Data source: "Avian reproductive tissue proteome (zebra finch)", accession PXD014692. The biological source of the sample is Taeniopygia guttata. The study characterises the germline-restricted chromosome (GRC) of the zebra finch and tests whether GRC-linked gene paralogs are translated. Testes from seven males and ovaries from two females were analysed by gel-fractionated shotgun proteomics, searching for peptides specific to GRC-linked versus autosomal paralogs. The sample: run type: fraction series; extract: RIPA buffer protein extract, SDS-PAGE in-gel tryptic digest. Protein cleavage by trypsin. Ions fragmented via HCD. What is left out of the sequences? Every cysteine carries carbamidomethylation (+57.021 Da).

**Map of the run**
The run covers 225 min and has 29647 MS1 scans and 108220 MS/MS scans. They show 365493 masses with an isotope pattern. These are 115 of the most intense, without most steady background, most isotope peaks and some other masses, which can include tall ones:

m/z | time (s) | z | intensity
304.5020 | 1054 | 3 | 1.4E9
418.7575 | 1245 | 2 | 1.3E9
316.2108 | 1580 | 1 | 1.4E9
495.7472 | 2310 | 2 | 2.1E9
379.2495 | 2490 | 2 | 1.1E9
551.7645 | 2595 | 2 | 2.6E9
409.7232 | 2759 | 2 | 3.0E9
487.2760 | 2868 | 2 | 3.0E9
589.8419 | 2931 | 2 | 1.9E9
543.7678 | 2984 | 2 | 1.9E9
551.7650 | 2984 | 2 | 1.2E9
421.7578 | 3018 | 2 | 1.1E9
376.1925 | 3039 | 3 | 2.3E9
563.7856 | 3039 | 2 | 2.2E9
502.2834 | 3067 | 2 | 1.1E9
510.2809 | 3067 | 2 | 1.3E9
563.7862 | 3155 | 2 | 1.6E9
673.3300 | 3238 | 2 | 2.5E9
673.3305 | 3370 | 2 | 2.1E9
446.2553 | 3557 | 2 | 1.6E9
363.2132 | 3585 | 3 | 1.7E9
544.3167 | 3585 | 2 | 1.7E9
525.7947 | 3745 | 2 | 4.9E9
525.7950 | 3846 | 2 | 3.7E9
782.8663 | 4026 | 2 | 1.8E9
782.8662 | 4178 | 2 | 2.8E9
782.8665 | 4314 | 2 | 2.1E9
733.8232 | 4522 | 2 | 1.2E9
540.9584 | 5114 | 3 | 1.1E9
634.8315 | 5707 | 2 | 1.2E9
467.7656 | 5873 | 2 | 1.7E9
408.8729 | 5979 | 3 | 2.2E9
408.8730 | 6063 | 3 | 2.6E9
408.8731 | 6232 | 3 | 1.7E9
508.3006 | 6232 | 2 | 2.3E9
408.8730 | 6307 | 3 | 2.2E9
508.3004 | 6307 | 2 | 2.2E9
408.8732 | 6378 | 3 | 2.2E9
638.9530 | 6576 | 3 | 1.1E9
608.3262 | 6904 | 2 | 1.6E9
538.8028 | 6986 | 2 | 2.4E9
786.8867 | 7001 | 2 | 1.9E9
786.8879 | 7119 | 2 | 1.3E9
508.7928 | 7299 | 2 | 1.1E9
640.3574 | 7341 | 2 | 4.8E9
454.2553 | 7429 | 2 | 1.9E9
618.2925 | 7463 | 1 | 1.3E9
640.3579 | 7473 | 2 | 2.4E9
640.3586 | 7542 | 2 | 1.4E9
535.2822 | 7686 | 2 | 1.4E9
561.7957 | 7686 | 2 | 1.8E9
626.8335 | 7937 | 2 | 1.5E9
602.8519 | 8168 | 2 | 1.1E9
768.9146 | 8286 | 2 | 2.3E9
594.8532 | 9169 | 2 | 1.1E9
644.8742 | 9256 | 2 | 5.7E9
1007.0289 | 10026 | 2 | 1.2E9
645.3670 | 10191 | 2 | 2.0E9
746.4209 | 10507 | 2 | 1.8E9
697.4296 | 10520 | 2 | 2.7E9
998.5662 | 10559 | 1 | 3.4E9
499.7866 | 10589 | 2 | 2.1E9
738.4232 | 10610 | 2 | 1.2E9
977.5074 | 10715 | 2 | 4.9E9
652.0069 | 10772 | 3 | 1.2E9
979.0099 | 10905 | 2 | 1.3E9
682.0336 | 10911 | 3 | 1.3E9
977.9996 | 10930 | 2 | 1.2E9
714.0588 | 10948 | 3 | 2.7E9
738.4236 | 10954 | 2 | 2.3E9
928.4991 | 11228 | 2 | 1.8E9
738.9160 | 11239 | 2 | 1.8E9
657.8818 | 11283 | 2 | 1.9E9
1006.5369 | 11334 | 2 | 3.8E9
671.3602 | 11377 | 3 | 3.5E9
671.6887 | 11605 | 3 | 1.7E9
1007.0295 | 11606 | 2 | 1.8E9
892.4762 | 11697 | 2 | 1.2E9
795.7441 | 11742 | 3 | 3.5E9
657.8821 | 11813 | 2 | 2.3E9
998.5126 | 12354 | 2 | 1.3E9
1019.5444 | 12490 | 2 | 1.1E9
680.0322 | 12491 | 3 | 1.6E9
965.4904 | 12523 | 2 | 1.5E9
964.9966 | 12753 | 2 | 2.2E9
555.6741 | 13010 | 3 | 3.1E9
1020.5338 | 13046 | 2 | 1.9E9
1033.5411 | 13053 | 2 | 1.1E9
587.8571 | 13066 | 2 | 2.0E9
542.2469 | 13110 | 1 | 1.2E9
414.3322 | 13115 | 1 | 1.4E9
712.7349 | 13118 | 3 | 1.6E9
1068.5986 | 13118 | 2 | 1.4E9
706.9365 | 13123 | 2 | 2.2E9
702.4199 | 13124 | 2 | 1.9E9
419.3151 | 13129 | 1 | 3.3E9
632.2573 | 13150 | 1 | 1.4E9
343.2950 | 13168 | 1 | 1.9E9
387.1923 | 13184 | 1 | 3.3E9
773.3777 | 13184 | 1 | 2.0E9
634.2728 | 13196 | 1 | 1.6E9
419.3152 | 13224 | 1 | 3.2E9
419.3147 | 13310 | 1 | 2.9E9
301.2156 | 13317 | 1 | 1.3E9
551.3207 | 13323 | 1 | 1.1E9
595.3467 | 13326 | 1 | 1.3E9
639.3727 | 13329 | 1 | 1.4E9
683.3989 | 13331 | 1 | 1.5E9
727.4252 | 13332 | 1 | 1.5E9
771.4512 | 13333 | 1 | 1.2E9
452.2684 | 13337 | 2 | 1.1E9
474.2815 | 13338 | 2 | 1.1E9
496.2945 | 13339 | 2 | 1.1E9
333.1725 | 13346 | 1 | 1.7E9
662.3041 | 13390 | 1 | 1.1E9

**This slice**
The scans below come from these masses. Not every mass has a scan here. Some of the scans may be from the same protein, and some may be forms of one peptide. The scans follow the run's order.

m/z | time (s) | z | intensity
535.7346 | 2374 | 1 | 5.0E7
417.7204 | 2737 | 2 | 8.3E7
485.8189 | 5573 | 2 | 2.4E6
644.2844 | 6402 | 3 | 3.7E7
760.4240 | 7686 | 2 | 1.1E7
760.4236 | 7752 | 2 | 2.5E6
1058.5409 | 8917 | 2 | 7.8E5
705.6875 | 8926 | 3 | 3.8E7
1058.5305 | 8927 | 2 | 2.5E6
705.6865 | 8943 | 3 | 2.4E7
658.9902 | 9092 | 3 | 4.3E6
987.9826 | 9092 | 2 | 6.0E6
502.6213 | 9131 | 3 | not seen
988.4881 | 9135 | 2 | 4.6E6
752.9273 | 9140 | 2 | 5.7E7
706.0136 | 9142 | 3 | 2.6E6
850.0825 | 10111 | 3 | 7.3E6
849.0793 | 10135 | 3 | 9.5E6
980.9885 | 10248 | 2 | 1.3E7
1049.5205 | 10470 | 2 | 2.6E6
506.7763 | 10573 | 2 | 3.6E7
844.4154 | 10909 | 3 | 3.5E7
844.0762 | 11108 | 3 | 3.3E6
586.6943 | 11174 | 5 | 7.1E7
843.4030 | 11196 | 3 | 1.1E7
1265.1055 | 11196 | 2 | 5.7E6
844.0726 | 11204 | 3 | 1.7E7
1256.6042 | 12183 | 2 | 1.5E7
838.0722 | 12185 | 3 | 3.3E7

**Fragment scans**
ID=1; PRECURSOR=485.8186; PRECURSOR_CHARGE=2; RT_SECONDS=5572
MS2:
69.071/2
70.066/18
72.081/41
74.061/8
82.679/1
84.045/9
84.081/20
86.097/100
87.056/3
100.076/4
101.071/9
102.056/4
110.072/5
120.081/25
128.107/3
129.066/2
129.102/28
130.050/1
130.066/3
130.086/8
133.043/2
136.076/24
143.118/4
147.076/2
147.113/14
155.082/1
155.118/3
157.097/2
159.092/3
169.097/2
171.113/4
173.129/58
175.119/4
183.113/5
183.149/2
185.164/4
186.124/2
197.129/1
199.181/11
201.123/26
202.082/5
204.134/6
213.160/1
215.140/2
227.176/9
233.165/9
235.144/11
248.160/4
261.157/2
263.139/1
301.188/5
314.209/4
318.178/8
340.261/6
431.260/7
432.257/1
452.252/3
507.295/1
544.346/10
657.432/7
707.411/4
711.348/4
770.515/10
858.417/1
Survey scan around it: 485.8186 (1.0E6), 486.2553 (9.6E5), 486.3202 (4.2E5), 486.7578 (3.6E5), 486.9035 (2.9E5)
Assignment: VTLIGRRR (95%)
Peak identities:
m/z 72.081: imm. V
m/z 74.061: imm. T
m/z 86.097: imm. L/I
m/z 143.118: int(IG-CO)
m/z 171.113: int(IG)
m/z 173.129: a2
m/z 175.119: y1
m/z 183.113: b2-H2O
m/z 197.129: int(TL-H2O)
m/z 199.181: int(LI-CO)
m/z 201.123: b2
m/z 215.140: int(TL)
m/z 227.176: int(LI)
m/z 314.209: b3
m/z 544.346: y4
m/z 657.432: y5
m/z 770.515: y6

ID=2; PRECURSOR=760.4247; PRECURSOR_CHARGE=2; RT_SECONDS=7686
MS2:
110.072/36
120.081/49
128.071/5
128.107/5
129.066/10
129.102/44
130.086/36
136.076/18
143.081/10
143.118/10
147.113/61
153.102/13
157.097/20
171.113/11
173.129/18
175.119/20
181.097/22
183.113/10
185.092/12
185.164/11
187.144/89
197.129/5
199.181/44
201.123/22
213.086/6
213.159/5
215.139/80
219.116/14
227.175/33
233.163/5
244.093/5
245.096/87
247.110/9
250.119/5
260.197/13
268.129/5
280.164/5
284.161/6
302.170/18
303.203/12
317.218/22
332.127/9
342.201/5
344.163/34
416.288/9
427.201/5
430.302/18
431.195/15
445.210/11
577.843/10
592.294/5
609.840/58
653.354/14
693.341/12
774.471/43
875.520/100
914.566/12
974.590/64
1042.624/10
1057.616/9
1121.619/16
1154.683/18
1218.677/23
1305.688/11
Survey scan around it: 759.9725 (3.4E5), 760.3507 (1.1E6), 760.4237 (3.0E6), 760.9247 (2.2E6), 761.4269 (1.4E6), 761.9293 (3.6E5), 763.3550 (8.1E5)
Assignment: TLSPM(+15.99)VTGTSVLGLK (99%)
Peak identities:
m/z 129.102: y1-H2O
m/z 130.086: y1-NH3
m/z 143.118: int(LG-CO)
m/z 147.113: y1
m/z 157.097: int(SP-CO)
m/z 171.113: int(LG)
m/z 173.129: int(LS-CO)
m/z 183.113: int(LS-H2O)
m/z 185.092: int(SP)
m/z 185.164: int(VL-CO)
m/z 187.144: a2
m/z 197.129: b2-H2O
m/z 201.123: int(LS)
m/z 213.159: int(VL)
m/z 215.139: b2
m/z 219.116: int(M(+15.99)V-CO)
m/z 245.096: int(PM(+15.99))
m/z 247.110: int(M(+15.99)V)
m/z 260.197: y2
m/z 284.161: b3-H2O
m/z 302.170: b3
m/z 317.218: y3
m/z 332.127: int(SPM(+15.99))
m/z 344.163: int(PM(+15.99)V)
m/z 430.302: y4
m/z 431.195: int(SPM(+15.99)V)
m/z 445.210: int(LSPM(+15.99))
m/z 577.843: y12-CH4SO(2+)
m/z 609.840: y12(2+)
m/z 653.354: y13(2+)
m/z 774.471: y8
m/z 875.520: y9
m/z 974.590: y10
m/z 1121.619: y11
m/z 1154.683: y12-CH4SO
m/z 1218.677: y12

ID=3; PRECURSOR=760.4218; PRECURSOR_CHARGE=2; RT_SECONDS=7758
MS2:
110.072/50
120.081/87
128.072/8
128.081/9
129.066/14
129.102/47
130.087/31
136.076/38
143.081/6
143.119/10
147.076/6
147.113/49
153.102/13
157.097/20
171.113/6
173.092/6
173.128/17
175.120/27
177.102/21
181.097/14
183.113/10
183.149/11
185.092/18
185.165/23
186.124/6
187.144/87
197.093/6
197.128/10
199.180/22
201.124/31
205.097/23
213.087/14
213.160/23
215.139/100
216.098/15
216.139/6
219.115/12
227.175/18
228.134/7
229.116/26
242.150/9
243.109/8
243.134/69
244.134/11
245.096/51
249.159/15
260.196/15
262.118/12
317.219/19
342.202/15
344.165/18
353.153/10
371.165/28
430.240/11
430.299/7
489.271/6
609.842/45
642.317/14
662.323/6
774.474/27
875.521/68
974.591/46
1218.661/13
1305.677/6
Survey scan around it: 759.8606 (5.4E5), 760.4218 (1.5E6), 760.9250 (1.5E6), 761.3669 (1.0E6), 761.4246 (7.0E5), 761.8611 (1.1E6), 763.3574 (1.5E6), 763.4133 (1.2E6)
Same precursor as scan 2. The peaks in common include scan 2's y1, y2, y3, y4, y8, y9, y10 and y12(2+).
Assignment: TLSPM(+15.99)VTGTSVLGLK (99%)
Peak identities:
m/z 129.102: y1-H2O
m/z 130.087: y1-NH3
m/z 147.113: y1
m/z 187.144: a2
m/z 197.128: b2-H2O
m/z 215.139: b2
m/z 260.196: y2
m/z 317.219: y3
m/z 344.165: int(PM(+15.99)V)
m/z 430.299: y4
m/z 609.842: y12(2+)
m/z 774.474: y8
m/z 875.521: y9
m/z 974.591: y10

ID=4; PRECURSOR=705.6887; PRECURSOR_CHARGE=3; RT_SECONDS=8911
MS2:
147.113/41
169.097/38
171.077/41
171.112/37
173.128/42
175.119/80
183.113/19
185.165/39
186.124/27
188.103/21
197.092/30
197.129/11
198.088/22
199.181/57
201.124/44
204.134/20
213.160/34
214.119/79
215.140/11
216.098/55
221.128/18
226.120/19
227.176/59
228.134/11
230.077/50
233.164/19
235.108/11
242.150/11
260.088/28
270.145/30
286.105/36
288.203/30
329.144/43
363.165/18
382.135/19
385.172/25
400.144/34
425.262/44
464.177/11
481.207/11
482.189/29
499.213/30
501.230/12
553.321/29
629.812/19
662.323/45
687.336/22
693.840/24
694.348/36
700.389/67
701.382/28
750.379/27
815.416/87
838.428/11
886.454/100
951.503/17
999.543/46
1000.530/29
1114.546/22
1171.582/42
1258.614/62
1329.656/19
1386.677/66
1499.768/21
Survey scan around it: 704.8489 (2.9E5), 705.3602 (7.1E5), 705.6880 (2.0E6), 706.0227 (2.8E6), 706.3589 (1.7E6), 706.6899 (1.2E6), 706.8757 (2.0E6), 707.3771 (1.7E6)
Assignment: VNDSTVLGASGDLADFQHLR (99%)
Peak identities:
m/z 171.112: int(LG)
m/z 173.128: int(TV-CO)
m/z 175.119: y1
m/z 183.113: int(TV-H2O)
m/z 185.165: int(VL-CO)
m/z 186.124: a2
m/z 197.092: b2-NH3
m/z 198.088: int(GAS-H2O)
m/z 201.124: int(TV)
m/z 213.160: int(VL)
m/z 214.119: b2
m/z 216.098: int(GAS)
m/z 230.077: int(ND)
m/z 242.150: int(LGA)
m/z 260.088: int(SGD)
m/z 288.203: y2
m/z 329.144: b3
m/z 425.262: y3
m/z 499.213: b5-H2O
m/z 553.321: y4
m/z 629.812: y11(2+)
m/z 693.840: y13(2+)
m/z 694.348: y13(2+) isotope
m/z 700.389: y5
m/z 750.379: y14(2+)
m/z 815.416: y6
m/z 886.454: y7
m/z 999.543: y8
m/z 1171.582: y10
m/z 1258.614: y11
m/z 1329.656: y12
m/z 1386.677: y13
m/z 1499.768: y14

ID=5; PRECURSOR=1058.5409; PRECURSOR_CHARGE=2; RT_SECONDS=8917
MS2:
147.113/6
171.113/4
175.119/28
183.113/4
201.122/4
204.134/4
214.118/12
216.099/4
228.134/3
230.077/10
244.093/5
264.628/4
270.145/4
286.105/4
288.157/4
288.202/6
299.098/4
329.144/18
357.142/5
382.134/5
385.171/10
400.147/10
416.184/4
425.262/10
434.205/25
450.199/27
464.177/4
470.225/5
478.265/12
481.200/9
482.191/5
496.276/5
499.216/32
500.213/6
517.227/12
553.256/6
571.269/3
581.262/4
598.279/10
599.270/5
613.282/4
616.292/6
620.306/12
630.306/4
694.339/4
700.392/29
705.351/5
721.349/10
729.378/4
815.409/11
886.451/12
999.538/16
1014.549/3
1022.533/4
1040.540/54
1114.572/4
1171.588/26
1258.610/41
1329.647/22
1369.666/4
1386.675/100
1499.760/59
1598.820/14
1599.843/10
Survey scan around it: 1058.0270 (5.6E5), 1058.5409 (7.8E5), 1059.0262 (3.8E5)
Assignment: VNDSTVLGASGDLADFQHLR at M+1 (90%)
Peak identities:
m/z 171.113: int(LG)
m/z 175.119: y1
m/z 183.113: int(TV-H2O)
m/z 201.122: int(TV)
m/z 214.118: b2
m/z 216.099: int(GAS)
m/z 230.077: int(ND)
m/z 270.145: int(STV-H2O)
m/z 288.157: int(STV)
m/z 288.202: y2
m/z 329.144: b3
m/z 416.184: b4
m/z 425.262: y3
m/z 499.216: b5-H2O
m/z 517.227: b5
m/z 598.279: b6-H2O
m/z 599.270: b6-NH3
m/z 616.292: b6
m/z 700.392: y5
m/z 729.378: b7
m/z 815.409: y6
m/z 886.451: y7
m/z 999.538: y8
m/z 1114.572: y9
m/z 1171.588: y10
m/z 1258.610: y11
m/z 1329.647: y12
m/z 1369.666: y13-NH3
m/z 1386.675: y13
m/z 1499.760: y14
m/z 1598.820: y15

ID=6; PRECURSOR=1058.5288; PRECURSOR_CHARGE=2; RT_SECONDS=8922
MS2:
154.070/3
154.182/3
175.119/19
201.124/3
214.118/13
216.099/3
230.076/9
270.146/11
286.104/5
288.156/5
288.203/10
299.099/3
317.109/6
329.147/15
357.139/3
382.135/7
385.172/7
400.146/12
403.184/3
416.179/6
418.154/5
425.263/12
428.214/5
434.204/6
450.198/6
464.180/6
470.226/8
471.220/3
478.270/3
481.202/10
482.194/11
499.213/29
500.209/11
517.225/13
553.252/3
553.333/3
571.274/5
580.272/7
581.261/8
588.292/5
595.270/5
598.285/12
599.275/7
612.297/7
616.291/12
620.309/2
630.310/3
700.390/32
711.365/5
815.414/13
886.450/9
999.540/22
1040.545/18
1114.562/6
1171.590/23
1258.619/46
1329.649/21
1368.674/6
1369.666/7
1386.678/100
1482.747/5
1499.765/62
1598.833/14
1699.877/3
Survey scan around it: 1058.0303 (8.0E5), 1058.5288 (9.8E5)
Assignment: VNDSTVLGASGDLADFQHLR at M+1 (99%)
Peak identities:
m/z 175.119: y1
m/z 201.124: int(TV)
m/z 214.118: b2
m/z 216.099: int(GAS)
m/z 230.076: int(ND)
m/z 270.146: int(STV-H2O)
m/z 288.156: int(STV)
m/z 288.203: y2
m/z 299.099: int(NDS-H2O)
m/z 317.109: int(NDS)
m/z 329.147: b3
m/z 403.184: int(DSTV)
m/z 416.179: b4
m/z 418.154: int(NDST)
m/z 425.263: y3
m/z 499.213: b5-H2O
m/z 517.225: b5
m/z 598.285: b6-H2O
m/z 599.275: b6-NH3
m/z 616.291: b6
m/z 700.390: y5
m/z 711.365: b7-H2O
m/z 815.414: y6
m/z 886.450: y7
m/z 999.540: y8
m/z 1114.562: y9
m/z 1171.590: y10
m/z 1258.619: y11
m/z 1329.649: y12
m/z 1368.674: y13-H2O
m/z 1369.666: y13-NH3
m/z 1386.678: y13
m/z 1482.747: y14-NH3
m/z 1499.765: y14
m/z 1598.833: y15
m/z 1699.877: y16

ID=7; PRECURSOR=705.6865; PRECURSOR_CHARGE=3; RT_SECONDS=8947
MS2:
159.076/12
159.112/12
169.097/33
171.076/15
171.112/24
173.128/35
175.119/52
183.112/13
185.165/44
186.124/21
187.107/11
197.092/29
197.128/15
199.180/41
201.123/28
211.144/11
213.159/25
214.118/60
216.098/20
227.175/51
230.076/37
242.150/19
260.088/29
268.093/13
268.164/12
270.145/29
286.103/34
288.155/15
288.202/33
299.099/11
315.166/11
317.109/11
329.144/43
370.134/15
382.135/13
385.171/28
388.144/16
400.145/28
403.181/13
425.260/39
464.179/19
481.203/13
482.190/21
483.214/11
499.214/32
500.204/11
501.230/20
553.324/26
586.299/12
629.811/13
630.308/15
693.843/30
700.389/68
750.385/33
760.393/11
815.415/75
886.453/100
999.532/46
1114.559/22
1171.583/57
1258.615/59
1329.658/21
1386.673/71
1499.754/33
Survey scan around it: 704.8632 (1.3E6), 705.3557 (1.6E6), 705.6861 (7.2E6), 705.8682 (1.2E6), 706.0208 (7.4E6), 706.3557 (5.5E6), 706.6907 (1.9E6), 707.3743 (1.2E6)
Same precursor as scan 4. The peaks in common include that scan's y10, y11, y11(2+), y12, y13, y13(2+), y14 and y14(2+).
Assignment: VNDSTVLGASGDLADFQHLR (99%)
Peak identities:
m/z 159.076: int(AS)
m/z 171.112: int(LG)
m/z 173.128: int(TV-CO)
m/z 175.119: y1
m/z 183.112: int(TV-H2O)
m/z 185.165: int(VL-CO)
m/z 186.124: a2
m/z 197.092: b2-NH3
m/z 201.123: int(TV)
m/z 213.159: int(VL)
m/z 214.118: b2
m/z 216.098: int(GAS)
m/z 230.076: int(ND)
m/z 242.150: int(LGA)
m/z 260.088: int(SGD)
m/z 270.145: int(STV-H2O)
m/z 288.155: int(STV)
m/z 288.202: y2
m/z 299.099: int(NDS-H2O)
m/z 317.109: int(NDS)
m/z 329.144: b3
m/z 403.181: int(DSTV)
m/z 425.260: y3
m/z 499.214: b5-H2O
m/z 500.204: b5-NH3
m/z 553.324: y4
m/z 586.299: y10(2+)
m/z 629.811: y11(2+)
m/z 630.308: y11(2+) isotope
m/z 693.843: y13(2+)
m/z 700.389: y5
m/z 750.385: y14(2+)
m/z 815.415: y6
m/z 886.453: y7
m/z 999.532: y8
m/z 1114.559: y9
m/z 1171.583: y10
m/z 1258.615: y11
m/z 1329.658: y12
m/z 1386.673: y13
m/z 1499.754: y14

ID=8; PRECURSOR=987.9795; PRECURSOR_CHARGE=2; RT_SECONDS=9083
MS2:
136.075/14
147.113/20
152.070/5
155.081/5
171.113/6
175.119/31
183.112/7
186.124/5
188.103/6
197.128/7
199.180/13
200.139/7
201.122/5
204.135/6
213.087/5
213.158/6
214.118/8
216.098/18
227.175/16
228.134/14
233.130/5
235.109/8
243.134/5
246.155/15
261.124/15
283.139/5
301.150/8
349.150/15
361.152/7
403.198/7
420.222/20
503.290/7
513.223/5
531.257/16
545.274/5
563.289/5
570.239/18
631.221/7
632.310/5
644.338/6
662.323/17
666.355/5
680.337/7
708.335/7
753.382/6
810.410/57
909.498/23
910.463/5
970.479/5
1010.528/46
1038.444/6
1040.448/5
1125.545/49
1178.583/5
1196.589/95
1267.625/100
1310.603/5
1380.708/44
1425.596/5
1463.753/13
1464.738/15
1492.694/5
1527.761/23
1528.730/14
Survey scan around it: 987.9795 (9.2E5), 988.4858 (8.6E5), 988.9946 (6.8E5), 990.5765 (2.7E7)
Assignment: FSGGVM(+15.99)LAADTVGSYGSLAR (99%)
Peak identities:
m/z 136.075: imm. Y
m/z 175.119: y1
m/z 183.112: int(TV-H2O)
m/z 201.122: int(TV)
m/z 214.118: int(GGV)
m/z 233.130: int(M(+15.99)L-CO)
m/z 235.109: b2
m/z 246.155: y2
m/z 261.124: int(M(+15.99)L)
m/z 301.150: int(SGGV)
m/z 349.150: b4
m/z 361.152: int(GGVM(+15.99))
m/z 403.198: int(M(+15.99)LAA)
m/z 503.290: y5
m/z 531.257: b6-CH4SO
m/z 563.289: y11(2+)
m/z 644.338: b7-CH4SO
m/z 666.355: y6
m/z 680.337: a7
m/z 708.335: b7
m/z 753.382: y7
m/z 810.410: y8
m/z 1010.528: y10
m/z 1125.545: y11
m/z 1178.583: y12-H2O
m/z 1196.589: y12
m/z 1267.625: y13
m/z 1380.708: y14
m/z 1463.753: y15-CH4SO
m/z 1527.761: y15

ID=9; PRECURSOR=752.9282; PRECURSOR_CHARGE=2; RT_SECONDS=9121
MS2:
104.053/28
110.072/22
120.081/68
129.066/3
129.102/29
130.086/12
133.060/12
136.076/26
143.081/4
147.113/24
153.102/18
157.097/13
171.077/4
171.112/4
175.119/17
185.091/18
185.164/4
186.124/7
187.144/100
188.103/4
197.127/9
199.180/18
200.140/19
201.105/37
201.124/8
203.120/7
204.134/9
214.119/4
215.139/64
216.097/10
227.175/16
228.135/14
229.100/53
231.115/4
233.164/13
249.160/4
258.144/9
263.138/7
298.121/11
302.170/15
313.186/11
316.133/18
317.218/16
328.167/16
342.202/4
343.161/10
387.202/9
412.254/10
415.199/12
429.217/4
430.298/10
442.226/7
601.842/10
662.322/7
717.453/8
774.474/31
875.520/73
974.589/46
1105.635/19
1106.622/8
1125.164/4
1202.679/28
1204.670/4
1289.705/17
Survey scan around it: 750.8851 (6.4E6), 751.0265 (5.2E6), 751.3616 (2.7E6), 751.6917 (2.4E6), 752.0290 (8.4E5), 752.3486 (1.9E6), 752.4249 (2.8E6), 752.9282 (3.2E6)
Assignment: TLSPMVTGTSVLGLK at M+1 (98%)
Peak identities:
m/z 104.053: imm. M
m/z 129.102: y1-H2O
m/z 130.086: y1-NH3
m/z 147.113: y1
m/z 157.097: int(SP-CO)
m/z 171.112: int(LG)
m/z 185.091: int(SP)
m/z 187.144: a2
m/z 197.127: b2-H2O
m/z 201.105: int(PM-CO)
m/z 201.124: int(LS)
m/z 203.120: int(MV-CO)
m/z 215.139: b2
m/z 229.100: int(PM)
m/z 231.115: int(MV)
m/z 258.144: int(VTG)
m/z 298.121: int(SPM-H2O)
m/z 302.170: b3
m/z 316.133: int(SPM)
m/z 317.218: y3
m/z 328.167: int(PMV)
m/z 415.199: int(SPMV)
m/z 429.217: int(LSPM)
m/z 430.298: y4
m/z 601.842: y12(2+)
m/z 717.453: y7
m/z 774.474: y8
m/z 875.520: y9
m/z 974.589: y10
m/z 1105.635: y11
m/z 1202.679: y12
m/z 1289.705: y13

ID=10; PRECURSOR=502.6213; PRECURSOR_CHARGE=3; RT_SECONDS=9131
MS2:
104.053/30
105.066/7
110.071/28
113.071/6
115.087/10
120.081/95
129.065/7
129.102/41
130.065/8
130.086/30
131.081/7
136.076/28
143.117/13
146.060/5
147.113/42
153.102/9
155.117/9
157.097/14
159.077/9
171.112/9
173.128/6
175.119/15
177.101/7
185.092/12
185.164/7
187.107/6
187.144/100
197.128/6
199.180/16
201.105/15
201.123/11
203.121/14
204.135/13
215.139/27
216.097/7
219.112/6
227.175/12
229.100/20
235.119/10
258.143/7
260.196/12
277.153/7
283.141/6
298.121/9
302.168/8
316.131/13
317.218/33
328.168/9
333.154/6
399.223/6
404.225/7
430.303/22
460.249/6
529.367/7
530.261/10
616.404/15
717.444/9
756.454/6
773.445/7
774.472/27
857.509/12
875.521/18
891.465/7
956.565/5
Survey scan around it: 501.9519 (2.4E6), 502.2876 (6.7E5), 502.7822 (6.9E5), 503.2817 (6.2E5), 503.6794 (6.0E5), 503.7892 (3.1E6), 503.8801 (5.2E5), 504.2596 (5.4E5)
Assignment: TLSPMVTGTSVLGLK at M+2 (99%)
Peak identities:
m/z 104.053: imm. M
m/z 129.102: y1-H2O
m/z 130.086: y1-NH3
m/z 131.081: int(TG-CO)
m/z 143.117: int(LG-CO)
m/z 147.113: y1
m/z 157.097: int(SP-CO)
m/z 159.077: int(TG)
m/z 171.112: int(LG)
m/z 173.128: int(LS-CO)
m/z 185.092: int(SP)
m/z 187.107: int(SV)
m/z 187.144: a2
m/z 197.128: b2-H2O
m/z 201.105: int(PM-CO)
m/z 201.123: int(LS)
m/z 215.139: b2
m/z 229.100: int(PM)
m/z 258.143: int(VTG)
m/z 260.196: y2
m/z 298.121: int(SPM-H2O)
m/z 302.168: b3
m/z 316.131: int(SPM)
m/z 317.218: y3
m/z 328.168: int(PMV)
m/z 399.223: b4
m/z 430.303: y4
m/z 529.367: y5
m/z 530.261: b5
m/z 616.404: y6
m/z 717.444: y7
m/z 756.454: y8-H2O
m/z 774.472: y8
m/z 857.509: y9-H2O
m/z 875.521: y9
m/z 956.565: y10-H2O

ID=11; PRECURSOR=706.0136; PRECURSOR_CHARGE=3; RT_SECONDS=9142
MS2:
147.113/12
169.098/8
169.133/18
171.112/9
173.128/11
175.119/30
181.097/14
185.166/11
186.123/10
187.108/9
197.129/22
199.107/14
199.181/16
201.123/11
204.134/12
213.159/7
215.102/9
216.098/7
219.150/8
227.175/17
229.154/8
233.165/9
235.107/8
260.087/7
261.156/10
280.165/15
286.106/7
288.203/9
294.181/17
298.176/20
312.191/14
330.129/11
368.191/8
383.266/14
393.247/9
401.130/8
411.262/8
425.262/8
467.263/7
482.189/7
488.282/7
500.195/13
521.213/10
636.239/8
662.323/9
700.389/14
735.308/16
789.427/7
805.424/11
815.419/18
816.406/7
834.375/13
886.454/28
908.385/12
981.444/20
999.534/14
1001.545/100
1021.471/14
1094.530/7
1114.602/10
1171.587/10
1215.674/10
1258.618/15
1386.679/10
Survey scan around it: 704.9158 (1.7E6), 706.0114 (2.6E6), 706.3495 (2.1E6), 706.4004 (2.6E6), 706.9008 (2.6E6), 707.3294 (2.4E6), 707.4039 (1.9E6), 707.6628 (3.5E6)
Against scan 4, this peptide measures about 0.97 Da heavier. The peaks in common include scan 4's y3, y5, y6, y7, y8, y10, y11 and y13.
Assignment: VN(+0.98)DSTVLGASGDLADFQHLR (98%)
Peak identities:
m/z 175.119: y1
m/z 187.108: a2
m/z 215.102: b2
m/z 216.098: int(GAS)
m/z 260.087: int(SGD)
m/z 288.203: y2
m/z 330.129: b3
m/z 425.262: y3
m/z 500.195: b5-H2O
m/z 700.389: y5
m/z 815.419: y6
m/z 886.454: y7
m/z 999.534: y8
m/z 1171.587: y10
m/z 1258.618: y11
m/z 1386.679: y13

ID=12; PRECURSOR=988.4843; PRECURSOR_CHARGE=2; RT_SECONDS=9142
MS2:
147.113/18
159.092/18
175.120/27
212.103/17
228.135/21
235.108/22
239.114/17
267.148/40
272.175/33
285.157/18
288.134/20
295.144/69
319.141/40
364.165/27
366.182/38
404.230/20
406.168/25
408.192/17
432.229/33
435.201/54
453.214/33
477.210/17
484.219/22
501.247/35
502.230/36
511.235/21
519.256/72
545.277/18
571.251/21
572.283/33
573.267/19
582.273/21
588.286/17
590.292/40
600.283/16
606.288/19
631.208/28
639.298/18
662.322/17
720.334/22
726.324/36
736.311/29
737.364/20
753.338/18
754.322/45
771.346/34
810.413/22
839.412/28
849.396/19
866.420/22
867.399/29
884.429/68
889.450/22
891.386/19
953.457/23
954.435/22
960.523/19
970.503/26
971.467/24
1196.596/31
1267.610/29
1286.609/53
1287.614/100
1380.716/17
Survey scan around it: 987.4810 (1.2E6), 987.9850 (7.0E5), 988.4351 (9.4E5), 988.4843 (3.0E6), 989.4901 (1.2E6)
Assignment: FSGGVM(+15.99)LAADTVGSYGSLAR at M+1 (60%)
Peak identities:
m/z 175.120: y1
m/z 235.108: b2
m/z 590.292: y12-NH3(2+)
m/z 810.413: y8
m/z 1196.596: y12
m/z 1380.716: y14

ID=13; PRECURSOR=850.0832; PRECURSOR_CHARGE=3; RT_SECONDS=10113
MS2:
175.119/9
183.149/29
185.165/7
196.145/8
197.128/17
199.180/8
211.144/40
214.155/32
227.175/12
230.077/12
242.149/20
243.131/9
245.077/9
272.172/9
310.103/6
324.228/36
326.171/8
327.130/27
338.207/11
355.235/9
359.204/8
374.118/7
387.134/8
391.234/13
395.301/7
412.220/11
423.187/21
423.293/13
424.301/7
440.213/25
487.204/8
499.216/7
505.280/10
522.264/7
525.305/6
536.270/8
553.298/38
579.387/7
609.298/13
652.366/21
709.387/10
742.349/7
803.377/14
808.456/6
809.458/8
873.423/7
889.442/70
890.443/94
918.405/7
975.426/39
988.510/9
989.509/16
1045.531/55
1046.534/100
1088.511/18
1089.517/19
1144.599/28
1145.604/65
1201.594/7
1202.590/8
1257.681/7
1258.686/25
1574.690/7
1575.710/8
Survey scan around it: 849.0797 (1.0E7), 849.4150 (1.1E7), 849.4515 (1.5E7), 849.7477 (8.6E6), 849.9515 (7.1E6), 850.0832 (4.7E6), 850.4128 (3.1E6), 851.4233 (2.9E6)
Assignment: QLLEQM(+15.99)VIDEELLGDGHSYSPR at M+3 (98%)
Peak identities:
m/z 175.119: y1
m/z 214.155: a2
m/z 242.149: b2
m/z 272.172: y2
m/z 338.207: b3-NH3
m/z 355.235: b3
m/z 359.204: y3
m/z 522.264: y4
m/z 609.298: y5
m/z 742.349: b6-NH3
m/z 803.377: y7
m/z 918.405: y8
m/z 975.426: y9
m/z 1088.511: y10
m/z 1089.517: y10 isotope
m/z 1201.594: y11
m/z 1202.590: y11 isotope
m/z 1574.690: y14

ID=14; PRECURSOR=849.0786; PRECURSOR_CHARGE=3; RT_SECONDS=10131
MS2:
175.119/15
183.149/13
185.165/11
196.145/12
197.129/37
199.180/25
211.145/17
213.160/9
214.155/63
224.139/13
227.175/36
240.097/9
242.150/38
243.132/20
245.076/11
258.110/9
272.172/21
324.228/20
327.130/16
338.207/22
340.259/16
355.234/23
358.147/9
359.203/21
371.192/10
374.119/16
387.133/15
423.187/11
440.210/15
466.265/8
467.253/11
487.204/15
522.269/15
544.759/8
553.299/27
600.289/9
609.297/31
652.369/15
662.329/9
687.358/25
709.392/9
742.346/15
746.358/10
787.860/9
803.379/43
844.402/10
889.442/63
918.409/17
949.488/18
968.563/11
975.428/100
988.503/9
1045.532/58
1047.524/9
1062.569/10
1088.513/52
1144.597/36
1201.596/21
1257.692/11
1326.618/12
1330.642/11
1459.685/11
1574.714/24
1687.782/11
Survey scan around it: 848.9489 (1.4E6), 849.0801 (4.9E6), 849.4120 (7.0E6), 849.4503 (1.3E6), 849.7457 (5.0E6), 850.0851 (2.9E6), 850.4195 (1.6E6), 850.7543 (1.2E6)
Assignment: QLLEQM(+15.99)VIDEELLGDGHSYSPR (99%)
Peak identities:
m/z 175.119: y1
m/z 185.165: int(VI-CO)
m/z 199.180: int(LL-CO)
m/z 213.160: int(VI)
m/z 214.155: a2
m/z 224.139: b2-H2O
m/z 227.175: int(LL)
m/z 240.097: int(EQ-H2O)
m/z 242.150: b2
m/z 243.132: int(LE)
m/z 245.076: int(DE)
m/z 258.110: int(EQ)
m/z 272.172: y2
m/z 338.207: b3-NH3
m/z 355.234: b3
m/z 359.203: y3
m/z 371.192: int(LEQ)
m/z 374.119: int(DEE)
m/z 466.265: b4-H2O
m/z 467.253: b4-NH3
m/z 487.204: int(IDEE)
m/z 522.269: y4
m/z 544.759: y10(2+)
m/z 609.297: y5
m/z 742.346: b6-NH3
m/z 746.358: y6
m/z 787.860: y14(2+)
m/z 803.379: y7
m/z 844.402: y15(2+)
m/z 918.409: y8
m/z 975.428: y9
m/z 1088.513: y10
m/z 1201.596: y11
m/z 1326.618: b11-H2O
m/z 1330.642: y12
m/z 1459.685: y13
m/z 1574.714: y14
m/z 1687.782: y15
Looks chimeric with: NDPLLVGVPASENPFK, charge 2, m/z 848.95; its peaks: b3 327.130, b5 553.299, b6 652.369, b7 709.392, y8 889.442, y10 1045.532, y11 1144.597, y12 1257.692

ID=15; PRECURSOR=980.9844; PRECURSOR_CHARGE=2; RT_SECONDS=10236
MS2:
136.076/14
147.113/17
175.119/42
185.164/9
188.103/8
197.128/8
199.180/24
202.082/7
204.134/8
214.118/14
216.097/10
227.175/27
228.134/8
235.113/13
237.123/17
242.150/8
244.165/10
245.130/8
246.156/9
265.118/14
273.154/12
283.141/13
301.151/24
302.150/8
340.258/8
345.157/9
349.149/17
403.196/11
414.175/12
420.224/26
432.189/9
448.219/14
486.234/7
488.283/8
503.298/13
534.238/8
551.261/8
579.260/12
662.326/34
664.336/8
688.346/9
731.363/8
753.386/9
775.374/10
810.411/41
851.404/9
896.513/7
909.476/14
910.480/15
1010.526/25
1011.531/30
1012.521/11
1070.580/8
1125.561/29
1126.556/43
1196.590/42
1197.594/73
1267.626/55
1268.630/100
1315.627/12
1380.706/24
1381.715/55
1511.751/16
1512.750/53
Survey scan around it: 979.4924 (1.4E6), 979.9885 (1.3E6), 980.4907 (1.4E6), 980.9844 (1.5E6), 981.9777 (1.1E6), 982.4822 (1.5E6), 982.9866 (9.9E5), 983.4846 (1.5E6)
Assignment: FSGGVMLAADTVGSYGSLAR at M+2 (99%)
Peak identities:
m/z 136.076: imm. Y
m/z 175.119: y1
m/z 202.082: int(SGG)
m/z 214.118: int(GGV)
m/z 246.156: y2
m/z 301.151: int(SGGV)
m/z 345.157: int(GGVM)
m/z 349.149: b4
m/z 420.224: a5
m/z 448.219: b5
m/z 503.298: y5
m/z 551.261: a6
m/z 579.260: b6
m/z 753.386: y7
m/z 810.411: y8
m/z 909.476: y9
m/z 910.480: y9 isotope
m/z 1010.526: y10
m/z 1011.531: y10 isotope
m/z 1125.561: y11
m/z 1126.556: y11 isotope
m/z 1196.590: y12
m/z 1197.594: y12 isotope
m/z 1267.626: y13
m/z 1268.630: y13 isotope
m/z 1380.706: y14
m/z 1381.715: y14 isotope
m/z 1511.751: y15
m/z 1512.750: y15 isotope

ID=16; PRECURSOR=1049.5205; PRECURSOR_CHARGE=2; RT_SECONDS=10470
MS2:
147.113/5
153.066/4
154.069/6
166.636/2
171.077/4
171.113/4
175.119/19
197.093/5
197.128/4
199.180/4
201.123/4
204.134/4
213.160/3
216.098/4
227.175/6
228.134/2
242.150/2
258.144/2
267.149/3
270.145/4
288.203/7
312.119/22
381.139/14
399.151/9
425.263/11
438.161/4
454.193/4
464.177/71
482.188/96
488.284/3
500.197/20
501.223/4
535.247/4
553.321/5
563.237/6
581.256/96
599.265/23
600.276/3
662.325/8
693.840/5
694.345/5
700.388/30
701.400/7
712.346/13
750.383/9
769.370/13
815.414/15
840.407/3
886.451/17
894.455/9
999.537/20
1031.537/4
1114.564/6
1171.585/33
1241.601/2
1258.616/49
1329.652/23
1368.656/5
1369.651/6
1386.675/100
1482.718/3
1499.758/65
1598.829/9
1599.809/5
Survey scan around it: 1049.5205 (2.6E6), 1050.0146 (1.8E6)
Compared with scan 7, the neutral mass is about 17.01 Da lighter. The peaks in common include that scan's y9, y10, y11, y12, y13, y13(2+), y14 and y14(2+).
Assignment: VN(-17.03)DSTVLGASGDLADFQHLR (75%)
Peak identities:
m/z 171.113: int(LG)
m/z 175.119: y1
m/z 197.093: b2
m/z 201.123: int(TV)
m/z 213.160: int(VL)
m/z 216.098: int(GAS)
m/z 242.150: int(LGA)
m/z 288.203: y2
m/z 312.119: b3
m/z 381.139: b4-H2O
m/z 399.151: b4
m/z 425.263: y3
m/z 482.188: b5-H2O
m/z 500.197: b5
m/z 553.321: y4
m/z 581.256: b6-H2O
m/z 599.265: b6
m/z 693.840: y13(2+)
m/z 694.345: b7-H2O
m/z 700.388: y5
m/z 712.346: b7
m/z 750.383: y14(2+)
m/z 769.370: b8
m/z 815.414: y6
m/z 840.407: b9
m/z 886.451: y7
m/z 999.537: y8
m/z 1114.564: y9
m/z 1171.585: y10
m/z 1258.616: y11
m/z 1329.652: y12
m/z 1368.656: y13-H2O
m/z 1369.651: y13-NH3
m/z 1386.675: y13
m/z 1499.758: y14
m/z 1598.829: y15

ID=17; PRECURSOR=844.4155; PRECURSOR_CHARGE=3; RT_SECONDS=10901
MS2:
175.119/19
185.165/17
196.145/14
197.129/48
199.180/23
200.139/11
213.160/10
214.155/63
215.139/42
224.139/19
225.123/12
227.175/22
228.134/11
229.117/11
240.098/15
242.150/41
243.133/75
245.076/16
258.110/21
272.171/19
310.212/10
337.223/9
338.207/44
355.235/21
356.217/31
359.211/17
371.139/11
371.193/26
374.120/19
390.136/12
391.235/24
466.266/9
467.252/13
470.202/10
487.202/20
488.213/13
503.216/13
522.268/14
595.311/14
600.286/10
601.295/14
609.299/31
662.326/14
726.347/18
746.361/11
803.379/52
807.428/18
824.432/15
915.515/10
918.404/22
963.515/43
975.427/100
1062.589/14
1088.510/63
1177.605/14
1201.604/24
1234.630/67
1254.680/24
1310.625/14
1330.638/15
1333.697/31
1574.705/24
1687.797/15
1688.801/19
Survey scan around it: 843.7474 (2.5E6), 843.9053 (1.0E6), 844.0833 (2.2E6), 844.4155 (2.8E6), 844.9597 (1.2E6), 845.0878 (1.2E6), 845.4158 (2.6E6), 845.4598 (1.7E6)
Assignment: QLLEQMVIDEELLGDGHSYSPR at M+2 (99%)
Peak identities:
m/z 175.119: y1
m/z 185.165: int(VI-CO)
m/z 199.180: int(LL-CO)
m/z 213.160: int(VI)
m/z 214.155: a2
m/z 215.139: int(LE-CO)
m/z 224.139: b2-H2O
m/z 225.123: b2-NH3
m/z 227.175: int(LL)
m/z 229.117: int(ID)
m/z 240.098: int(EQ-H2O)
m/z 242.150: b2
m/z 243.133: int(LE)
m/z 245.076: int(DE)
m/z 258.110: int(EQ)
m/z 272.171: y2
m/z 337.223: b3-H2O
m/z 338.207: b3-NH3
m/z 355.235: b3
m/z 356.217: int(LLE)
m/z 371.193: int(LEQ)
m/z 374.120: int(DEE)
m/z 466.266: b4-H2O
m/z 467.252: b4-NH3
m/z 487.202: int(IDEE)
m/z 488.213: y9(2+)
m/z 522.268: y4
m/z 595.311: b5-NH3
m/z 601.295: y11(2+)
m/z 609.299: y5
m/z 726.347: b6-NH3
m/z 746.361: y6
m/z 803.379: y7
m/z 824.432: b7-H2O
m/z 918.404: y8
m/z 975.427: y9
m/z 1088.510: y10
m/z 1201.604: y11
m/z 1310.625: b11-H2O
m/z 1330.638: y12
m/z 1574.705: y14
m/z 1687.797: y15
m/z 1688.801: y15 isotope

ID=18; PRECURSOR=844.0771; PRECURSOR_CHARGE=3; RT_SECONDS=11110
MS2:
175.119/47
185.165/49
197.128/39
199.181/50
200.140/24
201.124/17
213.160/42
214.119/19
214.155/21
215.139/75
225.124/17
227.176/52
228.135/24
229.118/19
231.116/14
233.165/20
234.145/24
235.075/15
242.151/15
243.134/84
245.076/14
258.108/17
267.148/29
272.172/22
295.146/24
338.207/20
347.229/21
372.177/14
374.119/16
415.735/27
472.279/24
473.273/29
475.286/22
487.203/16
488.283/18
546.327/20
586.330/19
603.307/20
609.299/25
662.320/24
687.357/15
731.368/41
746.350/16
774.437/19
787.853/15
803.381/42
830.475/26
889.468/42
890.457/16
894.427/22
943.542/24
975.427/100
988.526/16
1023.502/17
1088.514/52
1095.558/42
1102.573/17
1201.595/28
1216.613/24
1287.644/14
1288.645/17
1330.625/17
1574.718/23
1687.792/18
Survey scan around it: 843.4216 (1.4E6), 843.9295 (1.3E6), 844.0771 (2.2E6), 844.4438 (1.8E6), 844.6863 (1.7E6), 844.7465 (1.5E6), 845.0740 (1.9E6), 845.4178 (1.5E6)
Compared with scan 14, this peptide measures about 15.00 Da lighter. Recurring here: scan 14's y7, y9, y10, y11, y12, y14, y14(2+) and y15.
Assignment: Q(+0.98)LLEQMVIDEELLGDGHSYSPR (75%) / QLLEQMVIDEELLGDGHSYSPR at M+1 (10%) / QLLEQ(+0.98)MVIDEELLGDGHSYSPR (5%)
Peak identities (best match):
m/z 175.119: y1
m/z 215.139: a2
m/z 225.124: b2-H2O
m/z 243.134: b2
m/z 272.172: y2
m/z 338.207: b3-H2O
m/z 372.177: int(EEL)
m/z 374.119: int(DEE)
m/z 487.203: int(IDEE)
m/z 609.299: y5
m/z 746.350: y6
m/z 787.853: y14(2+)
m/z 803.381: y7
m/z 975.427: y9
m/z 1088.514: y10
m/z 1201.595: y11
m/z 1330.625: y12
m/z 1574.718: y14
m/z 1687.792: y15

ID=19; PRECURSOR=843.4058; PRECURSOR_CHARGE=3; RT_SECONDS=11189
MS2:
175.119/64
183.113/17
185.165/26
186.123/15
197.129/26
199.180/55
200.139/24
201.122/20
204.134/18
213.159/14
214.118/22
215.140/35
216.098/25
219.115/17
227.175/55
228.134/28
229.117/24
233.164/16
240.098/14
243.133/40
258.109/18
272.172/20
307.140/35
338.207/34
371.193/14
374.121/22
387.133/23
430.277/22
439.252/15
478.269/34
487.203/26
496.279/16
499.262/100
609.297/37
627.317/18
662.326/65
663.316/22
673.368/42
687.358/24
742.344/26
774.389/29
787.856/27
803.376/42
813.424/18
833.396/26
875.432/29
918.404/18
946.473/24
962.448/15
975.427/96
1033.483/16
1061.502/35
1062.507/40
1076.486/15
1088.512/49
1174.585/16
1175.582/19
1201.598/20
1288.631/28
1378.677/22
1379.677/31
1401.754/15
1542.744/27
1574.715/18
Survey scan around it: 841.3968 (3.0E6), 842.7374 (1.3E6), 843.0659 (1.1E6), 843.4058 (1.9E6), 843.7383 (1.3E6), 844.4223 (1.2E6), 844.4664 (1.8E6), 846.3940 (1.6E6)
Compared with scan 14, this peptide measures about 17.02 Da lighter. Shared peaks include that scan's y5, y7, y8, y9, y10, y11, y14 and y14(2+). Shifted by that mass: that scan's b3 to 338.207.
Assignment: (-17.03)-QLLEQM(+15.99)VIDEELLGDGHSYSPR (99%)
Peak identities:
m/z 175.119: y1
m/z 197.129: a2
m/z 272.172: y2
m/z 338.207: b3
m/z 371.193: int(LEQ)
m/z 374.121: int(DEE)
m/z 487.203: int(IDEE)
m/z 609.297: y5
m/z 742.344: b6
m/z 787.856: y14(2+)
m/z 803.376: y7
m/z 918.404: y8
m/z 975.427: y9
m/z 1088.512: y10
m/z 1201.598: y11
m/z 1574.715: y14

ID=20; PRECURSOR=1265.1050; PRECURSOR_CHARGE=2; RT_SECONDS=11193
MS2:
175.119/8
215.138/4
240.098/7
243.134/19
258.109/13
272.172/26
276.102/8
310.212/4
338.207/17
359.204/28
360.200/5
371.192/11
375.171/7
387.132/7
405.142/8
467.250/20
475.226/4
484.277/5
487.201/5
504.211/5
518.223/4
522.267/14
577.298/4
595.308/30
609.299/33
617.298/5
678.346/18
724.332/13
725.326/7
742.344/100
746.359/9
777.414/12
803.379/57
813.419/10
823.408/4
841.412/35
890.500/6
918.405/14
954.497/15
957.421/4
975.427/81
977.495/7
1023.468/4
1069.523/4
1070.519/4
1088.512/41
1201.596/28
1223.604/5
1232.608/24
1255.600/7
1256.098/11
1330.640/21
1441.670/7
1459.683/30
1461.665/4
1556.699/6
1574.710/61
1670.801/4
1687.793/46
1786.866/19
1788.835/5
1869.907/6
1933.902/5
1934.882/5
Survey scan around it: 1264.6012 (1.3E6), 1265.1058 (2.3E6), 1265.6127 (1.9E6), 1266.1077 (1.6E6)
Compared with scan 14, this peptide measures about 16.02 Da lighter. Recurring here: scan 14's y8, y9, y10, y11, y12, y13, y14 and y15.
Assignment: QLLEQMVIDEELLGDGHSYSPR (90%)
Peak identities:
m/z 175.119: y1
m/z 215.138: int(LE-CO)
m/z 240.098: int(EQ-H2O)
m/z 243.134: int(LE)
m/z 258.109: int(EQ)
m/z 272.172: y2
m/z 338.207: b3-NH3
m/z 359.204: y3
m/z 371.192: int(LEQ)
m/z 467.250: b4-NH3
m/z 484.277: b4
m/z 487.201: int(IDEE)
m/z 522.267: y4
m/z 595.308: b5-NH3
m/z 609.299: y5
m/z 746.359: y6
m/z 803.379: y7
m/z 918.405: y8
m/z 957.421: y9-H2O
m/z 975.427: y9
m/z 1088.512: y10
m/z 1201.596: y11
m/z 1330.640: y12
m/z 1441.670: y13-H2O
m/z 1459.683: y13
m/z 1556.699: y14-H2O
m/z 1574.710: y14
m/z 1687.793: y15
m/z 1786.866: y16

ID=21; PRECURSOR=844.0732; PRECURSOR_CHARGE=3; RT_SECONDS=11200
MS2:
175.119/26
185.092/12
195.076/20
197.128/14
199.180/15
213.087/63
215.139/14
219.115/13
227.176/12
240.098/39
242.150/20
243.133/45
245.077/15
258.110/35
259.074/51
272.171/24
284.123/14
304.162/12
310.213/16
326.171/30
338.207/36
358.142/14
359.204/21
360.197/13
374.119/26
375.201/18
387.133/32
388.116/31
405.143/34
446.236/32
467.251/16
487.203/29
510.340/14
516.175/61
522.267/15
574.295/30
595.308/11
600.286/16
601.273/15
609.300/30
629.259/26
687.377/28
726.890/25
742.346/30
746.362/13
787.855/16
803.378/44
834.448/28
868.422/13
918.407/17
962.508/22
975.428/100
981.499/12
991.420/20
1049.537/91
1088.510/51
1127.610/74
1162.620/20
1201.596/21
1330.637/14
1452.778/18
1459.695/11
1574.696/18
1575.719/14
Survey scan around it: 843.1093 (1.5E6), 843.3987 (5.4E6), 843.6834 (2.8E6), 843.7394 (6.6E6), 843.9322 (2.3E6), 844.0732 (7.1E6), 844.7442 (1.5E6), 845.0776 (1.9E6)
Against scan 20, the neutral mass is about 1.00 Da heavier. Shared peaks include that scan's y6, y7, y8, y9, y10, y11, y12 and y14.
Assignment: Q(+0.98)LLEQMVIDEELLGDGHSYSPR (80%) / QLLEQ(+0.98)MVIDEELLGDGHSYSPR (5%)
Peak identities (best match):
m/z 175.119: y1
m/z 215.139: a2
m/z 243.133: b2
m/z 272.171: y2
m/z 338.207: b3-H2O
m/z 359.204: y3
m/z 374.119: int(DEE)
m/z 467.251: b4-H2O
m/z 487.203: int(IDEE)
m/z 522.267: y4
m/z 595.308: b5-H2O
m/z 609.300: y5
m/z 746.362: y6
m/z 787.855: y14(2+)
m/z 803.378: y7
m/z 918.407: y8
m/z 975.428: y9
m/z 1088.510: y10
m/z 1201.596: y11
m/z 1330.637: y12
m/z 1574.696: y14

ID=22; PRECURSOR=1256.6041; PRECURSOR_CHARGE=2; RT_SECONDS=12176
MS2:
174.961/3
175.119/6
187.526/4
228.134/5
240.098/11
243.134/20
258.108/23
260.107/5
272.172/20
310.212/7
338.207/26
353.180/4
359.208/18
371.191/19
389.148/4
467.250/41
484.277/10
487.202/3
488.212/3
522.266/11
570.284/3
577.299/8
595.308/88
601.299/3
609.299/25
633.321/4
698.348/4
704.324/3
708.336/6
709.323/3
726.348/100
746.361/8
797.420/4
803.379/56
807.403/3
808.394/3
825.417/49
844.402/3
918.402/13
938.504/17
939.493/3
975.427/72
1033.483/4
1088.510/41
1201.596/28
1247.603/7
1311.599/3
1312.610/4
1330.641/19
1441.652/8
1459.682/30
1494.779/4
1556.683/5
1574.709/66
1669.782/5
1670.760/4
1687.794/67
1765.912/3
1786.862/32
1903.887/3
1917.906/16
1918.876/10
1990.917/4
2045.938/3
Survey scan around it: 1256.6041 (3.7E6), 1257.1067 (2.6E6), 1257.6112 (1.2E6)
Relative to scan 19, the neutral mass is about 16.00 Da lighter. Recurring here: that scan's y2, y5, y7, y8, y9, y10, y11 and y14. Shifted by that mass: scan 19's b6 to 726.348.
Assignment: (-17.03)-QLLEQMVIDEELLGDGHSYSPR (99%)
Peak identities:
m/z 175.119: y1
m/z 240.098: int(EQ-H2O)
m/z 243.134: int(LE)
m/z 258.108: int(EQ)
m/z 260.107: int(QM)
m/z 272.172: y2
m/z 310.212: a3
m/z 338.207: b3
m/z 353.180: int(LEQ-H2O)
m/z 371.191: int(LEQ)
m/z 389.148: int(EQM)
m/z 467.250: b4
m/z 484.277: int(LLEQ)
m/z 487.202: int(IDEE)
m/z 522.266: y4
m/z 577.299: b5-H2O
m/z 595.308: b5
m/z 601.299: y11(2+)
m/z 609.299: y5
m/z 708.336: b6-H2O
m/z 709.323: b6-NH3
m/z 726.348: b6
m/z 746.361: y6
m/z 797.420: a7
m/z 803.379: y7
m/z 807.403: b7-H2O
m/z 808.394: b7-NH3
m/z 825.417: b7
m/z 844.402: y15(2+)
m/z 918.402: y8
m/z 938.504: b8
m/z 975.427: y9
m/z 1088.510: y10
m/z 1201.596: y11
m/z 1247.603: precursor-H2O(2+)
m/z 1330.641: y12
m/z 1459.682: y13
m/z 1556.683: y14-H2O
m/z 1574.709: y14
m/z 1669.782: y15-H2O
m/z 1670.760: y15-NH3
m/z 1687.794: y15
m/z 1786.862: y16
m/z 1917.906: y17

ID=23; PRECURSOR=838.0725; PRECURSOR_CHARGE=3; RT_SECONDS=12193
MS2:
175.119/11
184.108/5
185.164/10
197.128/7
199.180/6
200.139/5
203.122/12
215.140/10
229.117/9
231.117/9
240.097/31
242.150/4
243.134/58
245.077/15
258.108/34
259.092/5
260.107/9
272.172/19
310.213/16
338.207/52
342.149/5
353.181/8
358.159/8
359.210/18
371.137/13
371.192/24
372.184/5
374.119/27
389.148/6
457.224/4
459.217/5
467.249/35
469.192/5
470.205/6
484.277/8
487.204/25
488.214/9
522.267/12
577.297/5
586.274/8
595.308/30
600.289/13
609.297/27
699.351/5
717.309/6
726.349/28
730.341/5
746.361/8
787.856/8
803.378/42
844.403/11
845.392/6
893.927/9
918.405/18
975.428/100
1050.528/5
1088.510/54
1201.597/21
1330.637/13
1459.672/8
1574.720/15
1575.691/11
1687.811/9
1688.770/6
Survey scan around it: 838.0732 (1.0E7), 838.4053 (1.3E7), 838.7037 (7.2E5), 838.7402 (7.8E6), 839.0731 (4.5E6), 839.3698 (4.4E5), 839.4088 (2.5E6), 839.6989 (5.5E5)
Same neutral mass as scan 22, at another charge and at about the same time. The peaks in common include that scan's y8, y9, y10, y11, y12, y13, y14 and y15(2+).
Assignment: (-17.03)-QLLEQMVIDEELLGDGHSYSPR (99%)
Peak identities:
m/z 175.119: y1
m/z 197.128: a2
m/z 203.122: int(MV-CO)
m/z 215.140: int(LE-CO)
m/z 229.117: int(ID)
m/z 231.117: int(MV)
m/z 240.097: int(EQ-H2O)
m/z 243.134: int(LE)
m/z 245.077: int(DE)
m/z 258.108: int(EQ)
m/z 259.092: int(EE)
m/z 260.107: int(QM)
m/z 272.172: y2
m/z 310.213: a3
m/z 338.207: b3
m/z 353.181: int(LEQ-H2O)
m/z 358.159: int(IDE)
m/z 371.137: int(EQM-H2O)
m/z 371.192: int(LEQ)
m/z 374.119: int(DEE)
m/z 389.148: int(EQM)
m/z 467.249: b4
m/z 484.277: int(LLEQ)
m/z 487.204: int(IDEE)
m/z 488.214: y9(2+)
m/z 522.267: y4
m/z 577.297: b5-H2O
m/z 595.308: b5
m/z 609.297: y5
m/z 726.349: b6
m/z 730.341: y13(2+)
m/z 746.361: y6
m/z 787.856: y14(2+)
m/z 803.378: y7
m/z 844.403: y15(2+)
m/z 893.927: y16(2+)
m/z 918.405: y8
m/z 975.428: y9
m/z 1088.510: y10
m/z 1201.597: y11
m/z 1330.637: y12
m/z 1459.672: y13
m/z 1574.720: y14

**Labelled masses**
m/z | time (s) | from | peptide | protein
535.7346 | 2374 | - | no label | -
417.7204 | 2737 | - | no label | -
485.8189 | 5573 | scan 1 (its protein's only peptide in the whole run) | VTLIGRRR | HTATIP2 (rests on one peptide)
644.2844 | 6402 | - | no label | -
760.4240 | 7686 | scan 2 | TLSPM(+15.99)VTGTSVLGLK | Proteasome subunit beta (B5G4H3)
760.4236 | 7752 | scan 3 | TLSPM(+15.99)VTGTSVLGLK | Proteasome subunit beta (B5G4H3)
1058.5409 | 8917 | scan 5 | VNDSTVLGASGDLADFQHLR at M+1 | Proteasome subunit beta (B5G4H3)
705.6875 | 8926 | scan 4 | VNDSTVLGASGDLADFQHLR | Proteasome subunit beta (B5G4H3)
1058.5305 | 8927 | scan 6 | VNDSTVLGASGDLADFQHLR at M+1 | Proteasome subunit beta (B5G4H3)
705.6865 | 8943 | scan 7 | VNDSTVLGASGDLADFQHLR | Proteasome subunit beta (B5G4H3)
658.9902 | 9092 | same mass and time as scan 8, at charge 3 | FSGGVM(+15.99)LAADTVGSYGSLAR | Proteasome subunit beta (B5G4H3)
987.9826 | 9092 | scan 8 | FSGGVM(+15.99)LAADTVGSYGSLAR | Proteasome subunit beta (B5G4H3)
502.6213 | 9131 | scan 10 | TLSPMVTGTSVLGLK at M+2 | Proteasome subunit beta (B5G4H3)
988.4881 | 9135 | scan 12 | FSGGVM(+15.99)LAADTVGSYGSLAR at M+1 (uncertain) | Proteasome subunit beta (B5G4H3), if the peptide is right
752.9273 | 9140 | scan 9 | TLSPMVTGTSVLGLK at M+1 | Proteasome subunit beta (B5G4H3)
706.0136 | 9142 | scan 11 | VN(+0.98)DSTVLGASGDLADFQHLR | Proteasome subunit beta (B5G4H3)
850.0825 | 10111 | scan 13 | QLLEQM(+15.99)VIDEELLGDGHSYSPR at M+3 | Proteasome subunit beta (B5G4H3)
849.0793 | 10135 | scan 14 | QLLEQM(+15.99)VIDEELLGDGHSYSPR | Proteasome subunit beta (B5G4H3)
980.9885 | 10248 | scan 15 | FSGGVMLAADTVGSYGSLAR at M+2 | Proteasome subunit beta (B5G4H3)
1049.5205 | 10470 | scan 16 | VN(-17.03)DSTVLGASGDLADFQHLR (uncertain) | Proteasome subunit beta (B5G4H3), if the peptide is right
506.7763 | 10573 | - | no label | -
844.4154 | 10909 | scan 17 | QLLEQMVIDEELLGDGHSYSPR at M+2 | Proteasome subunit beta (B5G4H3)
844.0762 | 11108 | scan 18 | Q(+0.98)LLEQMVIDEELLGDGHSYSPR (modification uncertain) | Proteasome subunit beta (B5G4H3)
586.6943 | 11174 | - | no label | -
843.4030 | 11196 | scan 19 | (-17.03)-QLLEQM(+15.99)VIDEELLGDGHSYSPR | Proteasome subunit beta (B5G4H3)
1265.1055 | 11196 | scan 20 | QLLEQMVIDEELLGDGHSYSPR | Proteasome subunit beta (B5G4H3)
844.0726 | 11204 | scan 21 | Q(+0.98)LLEQMVIDEELLGDGHSYSPR (uncertain) | Proteasome subunit beta (B5G4H3)
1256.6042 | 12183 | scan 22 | (-17.03)-QLLEQMVIDEELLGDGHSYSPR | Proteasome subunit beta (B5G4H3)
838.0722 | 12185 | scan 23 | (-17.03)-QLLEQMVIDEELLGDGHSYSPR | Proteasome subunit beta (B5G4H3)

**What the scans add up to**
- Scans 2, 3, 4, 5, 6, 7, 8, 9, 10, 11, 13, 14, 15, 17, 18, 19, 20, 21, 22 and 23: 4 peptides of Proteasome subunit beta (B5G4H3). These scans cover residues 51-85 and 95-136 of its 271 residues. Scans 12 and 16 may belong here too.